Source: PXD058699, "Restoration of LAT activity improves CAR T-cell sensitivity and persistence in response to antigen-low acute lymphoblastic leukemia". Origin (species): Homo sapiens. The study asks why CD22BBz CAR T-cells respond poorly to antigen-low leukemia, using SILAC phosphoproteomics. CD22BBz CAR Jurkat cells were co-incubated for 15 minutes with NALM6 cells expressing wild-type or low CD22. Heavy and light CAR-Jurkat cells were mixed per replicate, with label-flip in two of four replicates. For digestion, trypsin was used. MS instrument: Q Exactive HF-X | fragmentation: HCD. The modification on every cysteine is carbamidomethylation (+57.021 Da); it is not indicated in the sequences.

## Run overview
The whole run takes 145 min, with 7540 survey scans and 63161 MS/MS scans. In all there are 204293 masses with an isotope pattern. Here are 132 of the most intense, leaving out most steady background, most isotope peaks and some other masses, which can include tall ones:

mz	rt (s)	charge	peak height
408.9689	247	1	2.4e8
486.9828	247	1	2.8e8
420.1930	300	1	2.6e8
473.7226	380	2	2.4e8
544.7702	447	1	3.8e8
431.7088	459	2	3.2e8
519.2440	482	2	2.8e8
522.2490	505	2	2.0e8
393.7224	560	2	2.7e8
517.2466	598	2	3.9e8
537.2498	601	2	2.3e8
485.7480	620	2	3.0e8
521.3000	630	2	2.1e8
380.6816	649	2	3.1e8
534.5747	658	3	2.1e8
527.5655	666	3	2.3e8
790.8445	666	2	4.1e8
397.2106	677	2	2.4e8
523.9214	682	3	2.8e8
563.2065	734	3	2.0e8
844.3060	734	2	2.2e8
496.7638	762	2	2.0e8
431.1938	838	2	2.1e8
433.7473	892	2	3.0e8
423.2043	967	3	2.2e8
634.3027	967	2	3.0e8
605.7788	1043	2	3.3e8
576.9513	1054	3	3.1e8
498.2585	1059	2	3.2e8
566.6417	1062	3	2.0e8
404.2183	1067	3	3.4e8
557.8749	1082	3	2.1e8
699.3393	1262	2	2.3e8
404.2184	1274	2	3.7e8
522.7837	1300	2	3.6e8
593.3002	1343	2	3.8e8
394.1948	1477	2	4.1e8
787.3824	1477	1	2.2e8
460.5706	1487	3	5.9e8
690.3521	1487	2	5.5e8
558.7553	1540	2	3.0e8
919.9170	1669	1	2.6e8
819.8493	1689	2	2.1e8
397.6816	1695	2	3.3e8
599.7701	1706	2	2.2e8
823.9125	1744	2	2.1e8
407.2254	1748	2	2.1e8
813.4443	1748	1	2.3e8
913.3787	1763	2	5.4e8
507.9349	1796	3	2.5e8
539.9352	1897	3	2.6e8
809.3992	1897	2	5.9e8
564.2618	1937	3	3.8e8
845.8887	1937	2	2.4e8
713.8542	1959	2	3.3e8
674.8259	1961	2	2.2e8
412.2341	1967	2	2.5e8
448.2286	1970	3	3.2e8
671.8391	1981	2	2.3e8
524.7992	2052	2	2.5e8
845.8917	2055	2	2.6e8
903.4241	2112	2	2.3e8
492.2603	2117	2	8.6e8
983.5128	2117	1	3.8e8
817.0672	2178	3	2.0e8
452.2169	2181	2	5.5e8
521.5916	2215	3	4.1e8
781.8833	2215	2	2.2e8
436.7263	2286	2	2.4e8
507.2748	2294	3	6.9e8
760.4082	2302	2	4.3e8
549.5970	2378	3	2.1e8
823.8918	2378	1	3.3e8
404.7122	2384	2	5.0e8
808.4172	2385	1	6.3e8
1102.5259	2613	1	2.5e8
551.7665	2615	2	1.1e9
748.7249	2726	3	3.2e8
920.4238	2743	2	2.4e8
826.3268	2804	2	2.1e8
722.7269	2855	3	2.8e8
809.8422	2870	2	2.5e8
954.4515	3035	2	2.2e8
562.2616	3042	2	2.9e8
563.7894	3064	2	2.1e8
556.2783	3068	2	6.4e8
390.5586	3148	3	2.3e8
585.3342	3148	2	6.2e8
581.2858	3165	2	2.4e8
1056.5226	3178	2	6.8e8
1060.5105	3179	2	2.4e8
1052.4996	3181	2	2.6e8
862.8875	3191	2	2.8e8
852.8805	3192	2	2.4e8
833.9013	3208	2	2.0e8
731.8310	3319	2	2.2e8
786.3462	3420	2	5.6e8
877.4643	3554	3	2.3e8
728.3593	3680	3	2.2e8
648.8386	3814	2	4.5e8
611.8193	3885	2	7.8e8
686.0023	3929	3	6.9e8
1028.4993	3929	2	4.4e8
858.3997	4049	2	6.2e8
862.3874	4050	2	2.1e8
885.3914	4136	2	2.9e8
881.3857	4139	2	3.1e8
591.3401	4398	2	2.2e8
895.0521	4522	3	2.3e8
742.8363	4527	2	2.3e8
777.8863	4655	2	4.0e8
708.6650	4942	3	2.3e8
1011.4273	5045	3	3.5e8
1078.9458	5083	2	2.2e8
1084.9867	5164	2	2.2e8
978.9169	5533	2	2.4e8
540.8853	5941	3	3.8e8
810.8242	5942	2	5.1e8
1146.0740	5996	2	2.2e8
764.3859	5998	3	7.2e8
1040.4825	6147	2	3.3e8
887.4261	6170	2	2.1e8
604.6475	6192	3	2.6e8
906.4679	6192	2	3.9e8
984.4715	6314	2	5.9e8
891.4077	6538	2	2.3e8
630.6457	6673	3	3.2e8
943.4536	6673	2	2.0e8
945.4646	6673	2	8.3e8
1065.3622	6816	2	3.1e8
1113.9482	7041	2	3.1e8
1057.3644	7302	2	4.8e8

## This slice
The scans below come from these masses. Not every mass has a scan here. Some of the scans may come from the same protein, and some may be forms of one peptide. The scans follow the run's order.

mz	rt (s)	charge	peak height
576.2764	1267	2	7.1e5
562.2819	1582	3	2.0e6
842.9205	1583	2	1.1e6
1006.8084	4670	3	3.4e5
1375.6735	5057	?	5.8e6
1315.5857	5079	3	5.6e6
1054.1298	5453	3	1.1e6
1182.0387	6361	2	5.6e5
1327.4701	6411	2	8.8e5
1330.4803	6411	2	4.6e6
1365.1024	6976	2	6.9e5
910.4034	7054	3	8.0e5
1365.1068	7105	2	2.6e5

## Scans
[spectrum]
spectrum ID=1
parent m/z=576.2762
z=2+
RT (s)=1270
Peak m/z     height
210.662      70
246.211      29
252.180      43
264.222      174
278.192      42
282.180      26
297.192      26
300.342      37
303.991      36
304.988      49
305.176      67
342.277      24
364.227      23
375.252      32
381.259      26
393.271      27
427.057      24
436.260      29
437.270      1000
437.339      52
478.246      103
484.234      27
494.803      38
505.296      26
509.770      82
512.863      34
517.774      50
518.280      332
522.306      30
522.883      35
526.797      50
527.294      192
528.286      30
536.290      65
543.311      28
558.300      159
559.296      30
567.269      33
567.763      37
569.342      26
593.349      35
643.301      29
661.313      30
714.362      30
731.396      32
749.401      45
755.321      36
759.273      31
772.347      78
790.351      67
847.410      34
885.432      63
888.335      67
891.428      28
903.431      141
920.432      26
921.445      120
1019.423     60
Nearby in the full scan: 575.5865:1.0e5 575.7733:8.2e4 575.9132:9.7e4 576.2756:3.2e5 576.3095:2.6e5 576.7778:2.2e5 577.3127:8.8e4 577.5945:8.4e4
Possible sequences:
1) K(+4.03)GDS(+79.97)SAEELK(+4.03) (low, 60%)
2) K(+4.03)GDSS(+79.97)AEELK(+4.03) (low, 40%)
The peaks do not settle the modification site.
From: Large ribosomal subunit protein eL13 (RPL13, P26373)
Peak assignments for the first candidate:
246.211  y2-H2O
264.222  y2
305.176  b3
375.252  y3-H2O
393.271  y3
522.306  y4
527.294  prec-H3PO4++
567.269  prec-H2O++
567.763  prec-NH3++
593.349  y5
661.313  b7-H3PO4
749.401  y7-H3PO4
759.273  b7
790.351  b8-H3PO4
888.335  b8
903.431  b9-H3PO4
921.445  y9-H3PO4
1019.423  y9

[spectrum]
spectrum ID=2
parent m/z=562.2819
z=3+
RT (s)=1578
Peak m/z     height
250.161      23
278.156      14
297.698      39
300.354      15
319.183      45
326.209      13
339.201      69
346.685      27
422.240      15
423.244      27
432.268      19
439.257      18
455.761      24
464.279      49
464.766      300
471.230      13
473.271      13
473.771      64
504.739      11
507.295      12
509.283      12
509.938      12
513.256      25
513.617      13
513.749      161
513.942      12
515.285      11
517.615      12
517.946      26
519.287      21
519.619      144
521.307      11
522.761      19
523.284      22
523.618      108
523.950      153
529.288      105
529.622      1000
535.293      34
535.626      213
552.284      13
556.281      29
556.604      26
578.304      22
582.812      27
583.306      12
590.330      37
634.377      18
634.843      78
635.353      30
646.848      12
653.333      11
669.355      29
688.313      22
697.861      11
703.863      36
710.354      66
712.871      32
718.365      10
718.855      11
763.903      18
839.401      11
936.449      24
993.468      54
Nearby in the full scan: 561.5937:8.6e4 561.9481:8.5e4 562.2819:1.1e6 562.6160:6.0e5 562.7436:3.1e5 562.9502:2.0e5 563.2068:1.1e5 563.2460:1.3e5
Possible sequences:
1) R(+6.02)SS(+79.97)IR(+6.02)GPEGTEQNR(+6.02) (very high, 98%)
From: Rho GTPase-activating protein 9 (ARHGAP9, Q9BRR9)
Peak assignments:
250.161  b2
278.156  y2-NH3
297.698  b5-H3PO4++
319.183  b3-H3PO4
326.209  b6-H3PO4++
346.685  b5++
423.244  y3
432.268  b4-H3PO4
439.257  b8-H3PO4++
529.622  prec-H3PO4+++
552.284  y4
556.281  prec-H2O+++
556.604  prec-NH3+++
578.304  y10++
582.812  b11-H3PO4++
634.843  y11++
646.848  b12-H3PO4++
653.333  y5
669.355  y12-H3PO4++
703.863  b13-H3PO4++
710.354  y6
712.871  y13-H3PO4++
839.401  y7
936.449  y8
993.468  y9

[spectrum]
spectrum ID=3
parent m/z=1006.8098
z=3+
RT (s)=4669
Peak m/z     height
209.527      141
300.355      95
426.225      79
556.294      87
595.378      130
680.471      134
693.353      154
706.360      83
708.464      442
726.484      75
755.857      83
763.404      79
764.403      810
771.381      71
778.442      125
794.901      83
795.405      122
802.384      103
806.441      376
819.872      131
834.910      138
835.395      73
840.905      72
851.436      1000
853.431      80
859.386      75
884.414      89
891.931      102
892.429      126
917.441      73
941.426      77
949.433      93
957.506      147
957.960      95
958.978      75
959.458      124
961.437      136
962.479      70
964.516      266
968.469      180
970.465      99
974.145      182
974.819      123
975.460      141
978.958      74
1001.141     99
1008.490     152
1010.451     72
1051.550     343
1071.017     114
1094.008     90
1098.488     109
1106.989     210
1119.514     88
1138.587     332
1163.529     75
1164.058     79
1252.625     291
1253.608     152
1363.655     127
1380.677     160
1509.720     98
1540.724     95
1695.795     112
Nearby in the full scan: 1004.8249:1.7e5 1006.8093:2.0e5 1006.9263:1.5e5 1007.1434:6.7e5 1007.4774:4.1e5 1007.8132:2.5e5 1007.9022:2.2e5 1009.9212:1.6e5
Possible sequences:
1) R(+6.02)S(+79.97)LLHLPDSSMGEEQNSSISPSNGVER(+6.02) (high, 90%)
From: Myotubularin-related protein 13 (SBF2, Q86WG5)
Peak assignments:
426.225  y8++
556.294  b4
595.378  b5-H3PO4
693.353  b5
706.360  b13-H3PO4++
708.464  b6-H3PO4
764.403  y7
778.442  a6
806.441  b6
819.872  b14++
834.910  b15-H3PO4++
851.436  y8
891.931  b16-H3PO4++
892.429  b16-H3PO4++ isotope
964.516  y9
974.145  prec-H3PO4+++
978.958  b18-H3PO4++
1001.141  prec-NH3+++
1051.550  y10
1098.488  y21-NH3++
1106.989  y21++
1119.514  b20-NH3++
1138.587  y11
1163.529  y22++
1252.625  y12
1363.655  y13-NH3
1380.677  y13
1509.720  y14
1695.795  y16

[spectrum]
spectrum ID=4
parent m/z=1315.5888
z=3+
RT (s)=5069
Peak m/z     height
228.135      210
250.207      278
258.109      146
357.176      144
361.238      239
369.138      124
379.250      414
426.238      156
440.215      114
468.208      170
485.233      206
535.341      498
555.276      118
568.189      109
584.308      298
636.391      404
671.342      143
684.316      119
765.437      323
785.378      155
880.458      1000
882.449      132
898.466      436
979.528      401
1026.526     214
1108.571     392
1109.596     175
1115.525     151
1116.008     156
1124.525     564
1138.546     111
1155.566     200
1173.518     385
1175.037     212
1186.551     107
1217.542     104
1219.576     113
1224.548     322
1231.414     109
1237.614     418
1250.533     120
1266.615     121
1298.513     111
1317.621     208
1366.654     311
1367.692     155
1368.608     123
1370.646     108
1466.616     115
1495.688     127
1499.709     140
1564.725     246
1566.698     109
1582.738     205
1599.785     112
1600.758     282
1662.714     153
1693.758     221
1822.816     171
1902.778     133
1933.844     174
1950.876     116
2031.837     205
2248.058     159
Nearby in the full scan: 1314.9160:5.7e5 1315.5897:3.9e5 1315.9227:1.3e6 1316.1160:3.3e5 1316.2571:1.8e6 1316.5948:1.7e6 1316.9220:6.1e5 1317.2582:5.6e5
Possible sequences:
1) VQGEAVSNIQENTQTPTVQEES(+79.97)EEEEVDETGVEVK(+4.03) (very high, 98%)
From: Nascent polypeptide-associated complex subunit alpha (NACA, Q13765)
Peak assignments:
228.135  b2
250.207  y2
258.109  internal-QE
357.176  internal-VQE
361.238  y3-H2O
379.250  y3
426.238  internal-PTVQ
468.208  b5-NH3
485.233  b5
535.341  y5
555.276  internal-PTVQE
584.308  b6
636.391  y6
671.342  b7
765.437  y7
785.378  b8
880.458  y8
898.466  b9
979.528  y9
1026.526  b10
1108.571  y10
1124.525  y20-H3PO4++
1138.546  b11-NH3
1155.566  b11
1173.518  y20++
1175.037  y21-H3PO4++
1237.614  y11
1366.654  y12
1370.646  b13
1495.688  y13
1564.725  y14-H3PO4
1582.738  b15-NH3
1599.785  b15
1662.714  y14
1693.758  y15-H3PO4
1822.816  y16-H3PO4
1902.778  y16-H2O
1950.876  y17-H3PO4
2031.837  y17-NH3
2248.058  y20-H3PO4

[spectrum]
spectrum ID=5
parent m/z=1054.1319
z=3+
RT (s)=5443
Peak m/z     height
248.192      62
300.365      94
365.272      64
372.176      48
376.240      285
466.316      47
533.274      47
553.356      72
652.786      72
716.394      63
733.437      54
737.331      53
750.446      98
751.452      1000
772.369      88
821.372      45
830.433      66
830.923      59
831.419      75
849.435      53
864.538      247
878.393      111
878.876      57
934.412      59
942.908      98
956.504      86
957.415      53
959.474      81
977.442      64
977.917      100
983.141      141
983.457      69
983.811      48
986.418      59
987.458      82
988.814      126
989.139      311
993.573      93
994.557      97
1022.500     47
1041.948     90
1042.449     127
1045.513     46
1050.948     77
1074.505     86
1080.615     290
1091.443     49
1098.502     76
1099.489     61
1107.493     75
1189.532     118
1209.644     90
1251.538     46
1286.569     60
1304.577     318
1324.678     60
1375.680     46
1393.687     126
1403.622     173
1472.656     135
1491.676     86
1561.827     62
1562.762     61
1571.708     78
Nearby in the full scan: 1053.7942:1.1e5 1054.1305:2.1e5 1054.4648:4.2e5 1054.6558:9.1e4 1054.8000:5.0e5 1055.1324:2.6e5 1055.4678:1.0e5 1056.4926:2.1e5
Possible sequences:
1) VNR(+6.02)PGWNEDDDVS(+79.97)VS(+79.97)DESELPTSTTLK(+4.03) (very high, 99%)
From: Myotubularin-related protein 13 (SBF2, Q86WG5)
Peak assignments:
365.272  y3
376.240  b3
466.316  y4
553.356  y5
652.786  b11++
716.394  b6
733.437  y7-H2O
737.331  y13-H2O++
751.452  y7
830.433  b7
864.538  y8
959.474  b8
977.917  y17-NH3++
986.418  y17++
993.573  y9
1074.505  b9
1080.615  y10
1189.532  b10
1209.644  y11
1286.569  b11-H2O
1304.577  b11
1324.678  y12
1393.687  y13-H3PO4
1403.622  b12
1472.656  b13-H3PO4
1491.676  y13
1571.708  b14-H3PO4

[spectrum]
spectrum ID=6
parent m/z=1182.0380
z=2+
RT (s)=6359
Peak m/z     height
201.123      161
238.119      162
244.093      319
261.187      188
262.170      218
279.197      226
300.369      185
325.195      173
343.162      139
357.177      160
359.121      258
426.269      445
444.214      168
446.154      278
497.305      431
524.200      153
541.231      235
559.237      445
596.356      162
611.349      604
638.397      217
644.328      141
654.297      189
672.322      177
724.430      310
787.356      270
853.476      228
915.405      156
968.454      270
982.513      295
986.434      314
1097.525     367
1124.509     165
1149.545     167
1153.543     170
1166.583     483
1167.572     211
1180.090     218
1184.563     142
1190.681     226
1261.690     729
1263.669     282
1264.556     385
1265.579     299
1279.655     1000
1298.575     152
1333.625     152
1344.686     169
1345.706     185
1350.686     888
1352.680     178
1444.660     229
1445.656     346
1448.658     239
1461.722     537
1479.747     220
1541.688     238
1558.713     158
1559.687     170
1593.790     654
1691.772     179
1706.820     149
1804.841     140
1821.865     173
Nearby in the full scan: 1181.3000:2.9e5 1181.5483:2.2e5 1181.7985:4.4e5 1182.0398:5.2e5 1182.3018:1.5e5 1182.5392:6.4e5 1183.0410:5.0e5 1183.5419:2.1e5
Possible sequences:
1) LSDQDLDQALS(+79.97)DEELNAFQK(+4.03) (very high, 99%)
From: Mitochondrial Rho GTPase 2 (RHOT2, Q8IXI1)
Peak assignments:
201.123  b2
244.093  internal-DQ
261.187  y2-H2O
262.170  y2-NH3
279.197  y2
357.177  internal-QDL
359.121  internal-DQD
426.269  y3
444.214  b4
446.154  internal-SDQD
497.305  y4
541.231  b5-H2O
559.237  b5
611.349  y5
644.328  a6
654.297  b6-H2O
672.322  b6
724.430  y6
787.356  b7
853.476  y7
915.405  b8
982.513  y8
986.434  b9
1097.525  y9
1166.583  y10-H3PO4
1264.556  y10
1279.655  y11-H3PO4
1350.686  y12-H3PO4
1448.658  y12
1541.688  b14-H3PO4
1558.713  y13-H2O
1559.687  y13-NH3
1593.790  y14-H3PO4
1691.772  y14
1706.820  y15-H3PO4
1804.841  y15
1821.865  y16-H3PO4

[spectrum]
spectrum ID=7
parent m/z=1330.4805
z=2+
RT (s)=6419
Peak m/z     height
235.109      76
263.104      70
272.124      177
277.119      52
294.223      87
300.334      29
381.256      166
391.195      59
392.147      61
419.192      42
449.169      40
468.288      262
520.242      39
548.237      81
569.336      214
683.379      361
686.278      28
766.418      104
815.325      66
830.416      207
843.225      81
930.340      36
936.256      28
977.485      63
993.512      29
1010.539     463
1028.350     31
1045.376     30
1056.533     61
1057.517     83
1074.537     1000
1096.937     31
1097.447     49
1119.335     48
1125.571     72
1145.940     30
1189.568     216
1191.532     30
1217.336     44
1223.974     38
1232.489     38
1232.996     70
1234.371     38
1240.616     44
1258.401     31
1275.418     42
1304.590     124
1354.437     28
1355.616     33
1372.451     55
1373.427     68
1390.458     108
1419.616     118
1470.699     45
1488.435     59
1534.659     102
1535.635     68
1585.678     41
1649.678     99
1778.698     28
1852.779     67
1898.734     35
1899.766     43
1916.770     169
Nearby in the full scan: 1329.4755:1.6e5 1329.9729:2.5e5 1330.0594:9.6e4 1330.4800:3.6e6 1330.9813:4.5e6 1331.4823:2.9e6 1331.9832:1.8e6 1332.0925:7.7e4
Possible sequences:
1) GVDFES(+79.97)S(+79.97)EDDDDDPFM(+15.99)NTSSLR(+6.02) (very high, 99%)
From: Double-strand break repair protein MRE11 (MRE11, P49959)
Peak assignments:
235.109  internal-DF-CO
263.104  internal-DF
272.124  b3
277.119  internal-FE
294.223  y2
381.256  y3
391.195  a4
392.147  internal-DFE
419.192  b4
468.288  y4
520.242  a5
548.237  b5
569.336  y5
683.379  y6
766.418  y7-CH4SO
830.416  y7
977.485  y8
1010.539  y9-CH4SO
1056.533  y9-H2O
1057.517  y9-NH3
1074.537  y9
1125.571  y10-CH4SO
1189.568  y10
1304.590  y11
1355.616  y12-CH4SO
1419.616  y12
1488.435  b13-H3PO4
1585.678  y14-CH4SO
1649.678  y14
1778.698  y15

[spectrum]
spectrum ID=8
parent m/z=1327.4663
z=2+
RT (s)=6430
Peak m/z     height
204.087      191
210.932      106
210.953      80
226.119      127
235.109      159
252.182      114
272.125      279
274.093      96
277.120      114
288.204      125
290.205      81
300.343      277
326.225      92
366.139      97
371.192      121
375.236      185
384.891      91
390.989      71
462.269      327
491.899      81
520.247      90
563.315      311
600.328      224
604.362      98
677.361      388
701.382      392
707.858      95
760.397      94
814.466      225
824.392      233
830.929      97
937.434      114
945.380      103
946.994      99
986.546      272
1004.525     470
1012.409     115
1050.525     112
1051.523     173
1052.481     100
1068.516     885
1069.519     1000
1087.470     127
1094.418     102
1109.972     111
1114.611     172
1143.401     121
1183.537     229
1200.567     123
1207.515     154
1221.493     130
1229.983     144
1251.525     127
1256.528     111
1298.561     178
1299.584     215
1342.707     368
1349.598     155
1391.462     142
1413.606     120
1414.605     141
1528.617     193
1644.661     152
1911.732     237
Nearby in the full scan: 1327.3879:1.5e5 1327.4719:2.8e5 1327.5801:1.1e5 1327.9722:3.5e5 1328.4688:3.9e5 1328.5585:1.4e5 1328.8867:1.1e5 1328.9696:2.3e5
Relative to scan 7, the neutral mass is about 6.03 Da lighter. The peaks in common include scan 7's b3. Moved by the same mass: that scan's y3 to 375.236, y4 to 462.269, y5 to 563.315, y6 to 677.361, y7 to 824.392.
Possible sequences:
1) GVDFES(+79.97)S(+79.97)EDDDDDPFM(+15.99)NTSSLR (very high, 99%)
From: Double-strand break repair protein MRE11 (MRE11, P49959)
Peak assignments:
272.125  b3
288.204  y2
375.236  y3
462.269  y4
563.315  y5
677.361  y6
760.397  y7-CH4SO
824.392  y7
1068.516  y9
1069.519  y9 isotope
1183.537  y10
1298.561  y11
1349.598  y12-CH4SO
1413.606  y12
1414.605  y12 isotope
1528.617  y13

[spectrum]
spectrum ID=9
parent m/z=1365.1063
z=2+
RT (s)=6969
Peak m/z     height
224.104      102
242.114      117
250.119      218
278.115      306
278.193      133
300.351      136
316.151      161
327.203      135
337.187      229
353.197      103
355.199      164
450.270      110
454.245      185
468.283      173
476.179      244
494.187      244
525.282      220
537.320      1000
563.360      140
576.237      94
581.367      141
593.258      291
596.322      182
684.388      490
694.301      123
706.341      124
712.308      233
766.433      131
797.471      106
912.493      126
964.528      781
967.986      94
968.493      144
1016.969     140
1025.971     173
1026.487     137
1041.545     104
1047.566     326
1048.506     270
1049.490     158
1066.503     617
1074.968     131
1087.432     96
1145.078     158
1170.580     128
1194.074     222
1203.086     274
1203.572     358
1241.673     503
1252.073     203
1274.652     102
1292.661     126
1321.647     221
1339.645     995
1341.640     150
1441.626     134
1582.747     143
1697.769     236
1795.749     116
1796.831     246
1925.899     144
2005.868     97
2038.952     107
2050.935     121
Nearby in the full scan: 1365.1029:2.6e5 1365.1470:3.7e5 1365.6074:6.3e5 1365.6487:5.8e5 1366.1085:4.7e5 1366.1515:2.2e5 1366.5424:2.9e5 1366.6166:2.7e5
Possible sequences:
1) NYSEVIEVDES(+79.97)DVEEDIFPTTSK(+4.03) (very high, 99%)
From: Double-strand break repair protein MRE11 (MRE11, P49959)
Peak assignments:
250.119  a2
278.115  b2
316.151  internal-SEV
476.179  b4-H2O
494.187  b4
537.320  y5
576.237  b5-NH3
593.258  b5
684.388  y6
706.341  b6
797.471  y7
912.493  y8
1041.545  y9
1049.490  b9
1170.580  y10
1582.747  y14-H3PO4
1697.769  y15-H3PO4
1795.749  y15
1796.831  y16-H3PO4
1925.899  y17-H3PO4
2005.868  y17-H2O
2038.952  y18-H3PO4

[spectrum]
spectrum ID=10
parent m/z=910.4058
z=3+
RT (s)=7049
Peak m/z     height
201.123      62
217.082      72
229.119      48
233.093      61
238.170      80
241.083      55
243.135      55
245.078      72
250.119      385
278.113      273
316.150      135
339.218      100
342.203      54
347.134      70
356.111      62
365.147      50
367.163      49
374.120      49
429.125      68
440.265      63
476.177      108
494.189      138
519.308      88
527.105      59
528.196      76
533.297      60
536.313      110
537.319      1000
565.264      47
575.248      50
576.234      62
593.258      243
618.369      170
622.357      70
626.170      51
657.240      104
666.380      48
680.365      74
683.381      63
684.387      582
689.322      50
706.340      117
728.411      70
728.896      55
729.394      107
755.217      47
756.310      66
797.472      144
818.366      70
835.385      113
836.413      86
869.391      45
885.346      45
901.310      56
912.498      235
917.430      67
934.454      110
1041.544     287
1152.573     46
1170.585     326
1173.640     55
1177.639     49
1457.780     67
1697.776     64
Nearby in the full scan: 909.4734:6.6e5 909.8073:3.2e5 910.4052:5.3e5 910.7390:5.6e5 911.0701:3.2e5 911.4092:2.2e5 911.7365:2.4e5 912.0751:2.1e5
The same neutral mass as scan 9, at another charge. Recurring here: that scan's b5, b6, y5, y6, y7, y8, y9 and y10.
Possible sequences:
1) NYSEVIEVDES(+79.97)DVEEDIFPTTSK(+4.03) (very high, 99%)
From: Double-strand break repair protein MRE11 (MRE11, P49959)
Peak assignments:
201.123  internal-EV-CO
217.082  internal-SE
229.119  internal-EV
238.170  y2
243.135  internal-IE
245.078  internal-DE
250.119  a2
278.113  b2
316.150  internal-SEV
339.218  y3
342.203  internal-EVI
347.134  b3-H2O
356.111  internal-EED-H2O
365.147  b3
374.120  internal-EED
440.265  y4
476.177  b4-H2O
494.189  b4
519.308  y5-H2O
527.105  internal-DES(+79.97)D
537.319  y5
565.264  a5
575.248  b5-H2O
576.234  b5-NH3
593.258  b5
666.380  y6-H2O
684.387  y6
706.340  b6
797.472  y7
818.366  b7-NH3
835.385  b7
912.498  y8
917.430  b8-NH3
934.454  b8
1041.544  y9
1152.573  y10-H2O
1170.585  y10
1697.776  y15-H3PO4

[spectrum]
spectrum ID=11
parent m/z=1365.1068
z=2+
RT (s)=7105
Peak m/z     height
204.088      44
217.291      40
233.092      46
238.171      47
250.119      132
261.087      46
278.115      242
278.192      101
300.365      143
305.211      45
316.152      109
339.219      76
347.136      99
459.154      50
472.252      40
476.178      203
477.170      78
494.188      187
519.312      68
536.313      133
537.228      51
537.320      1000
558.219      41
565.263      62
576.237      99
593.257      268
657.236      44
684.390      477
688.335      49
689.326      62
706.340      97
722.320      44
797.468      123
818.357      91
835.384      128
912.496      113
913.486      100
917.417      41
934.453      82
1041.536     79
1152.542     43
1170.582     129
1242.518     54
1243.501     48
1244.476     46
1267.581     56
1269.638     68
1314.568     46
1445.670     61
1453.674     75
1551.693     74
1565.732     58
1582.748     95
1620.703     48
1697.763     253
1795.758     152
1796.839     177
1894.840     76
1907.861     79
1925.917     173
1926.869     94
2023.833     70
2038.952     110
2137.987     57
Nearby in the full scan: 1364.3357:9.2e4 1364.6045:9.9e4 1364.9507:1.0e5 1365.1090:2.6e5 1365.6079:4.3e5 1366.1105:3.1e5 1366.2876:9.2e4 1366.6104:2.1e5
Same precursor as scan 9, but 2 min later. Shared peaks include that scan's b6, y5, y6, y7, y8, y9, y10 and y15.
Possible sequences:
1) NYSEVIEVDES(+79.97)DVEEDIFPTTSK(+4.03) (very high, 99%)
From: Double-strand break repair protein MRE11 (MRE11, P49959)
Peak assignments:
238.171  y2
250.119  a2
261.087  b2-NH3
278.115  b2
316.152  internal-SEV
339.219  y3
347.136  b3-H2O
476.178  b4-H2O
477.170  b4-NH3
494.188  b4
519.312  y5-H2O
537.320  y5
565.263  a5
576.237  b5-NH3
593.257  b5
684.390  y6
688.335  b6-H2O
689.326  b6-NH3
706.340  b6
797.468  y7
818.357  b7-NH3
835.384  b7
912.496  y8
917.417  b8-NH3
934.453  b8
1041.536  y9
1170.582  y10
1269.638  y11
1453.674  y13-H3PO4
1551.693  y13
1582.748  y14-H3PO4
1697.763  y15-H3PO4
1795.758  y15
1796.839  y16-H3PO4
1894.840  y16
1925.917  y17-H3PO4
2023.833  y17
2038.952  y18-H3PO4

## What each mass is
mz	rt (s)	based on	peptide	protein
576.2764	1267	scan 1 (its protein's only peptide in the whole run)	K(+4.03)GDS(+79.97)SAEELK(+4.03) (site uncertain)	RPL13 (rests on one peptide)
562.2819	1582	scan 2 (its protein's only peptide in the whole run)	R(+6.02)SS(+79.97)IR(+6.02)GPEGTEQNR(+6.02)	ARHGAP9 (rests on one peptide)
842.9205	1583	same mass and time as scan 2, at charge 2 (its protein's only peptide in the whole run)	R(+6.02)SS(+79.97)IR(+6.02)GPEGTEQNR(+6.02)	ARHGAP9 (rests on one peptide)
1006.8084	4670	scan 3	R(+6.02)S(+79.97)LLHLPDSSMGEEQNSSISPSNGVER(+6.02)	SBF2
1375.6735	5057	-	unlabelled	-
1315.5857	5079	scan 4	VQGEAVSNIQENTQTPTVQEES(+79.97)EEEEVDETGVEVK(+4.03)	NACA
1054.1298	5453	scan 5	VNR(+6.02)PGWNEDDDVS(+79.97)VS(+79.97)DESELPTSTTLK(+4.03)	SBF2
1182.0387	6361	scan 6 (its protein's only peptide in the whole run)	LSDQDLDQALS(+79.97)DEELNAFQK(+4.03)	RHOT2 (rests on one peptide)
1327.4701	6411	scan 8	GVDFES(+79.97)S(+79.97)EDDDDDPFM(+15.99)NTSSLR	MRE11
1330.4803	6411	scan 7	GVDFES(+79.97)S(+79.97)EDDDDDPFM(+15.99)NTSSLR(+6.02)	MRE11
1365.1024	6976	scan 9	NYSEVIEVDES(+79.97)DVEEDIFPTTSK(+4.03)	MRE11
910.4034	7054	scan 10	NYSEVIEVDES(+79.97)DVEEDIFPTTSK(+4.03)	MRE11
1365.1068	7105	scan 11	NYSEVIEVDES(+79.97)DVEEDIFPTTSK(+4.03)	MRE11

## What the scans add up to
- Scans 3 and 5: 2 peptides of Myotubularin-related protein 13 (SBF2, Q86WG5). These scans cover residues 1073-1099 and 1701-1727 of its 1849 residues.
- Scans 7, 8, 9, 10 and 11: 2 peptides of Double-strand break repair protein MRE11 (MRE11, P49959). These scans cover residues 639-661 and 683-704 of its 708 residues.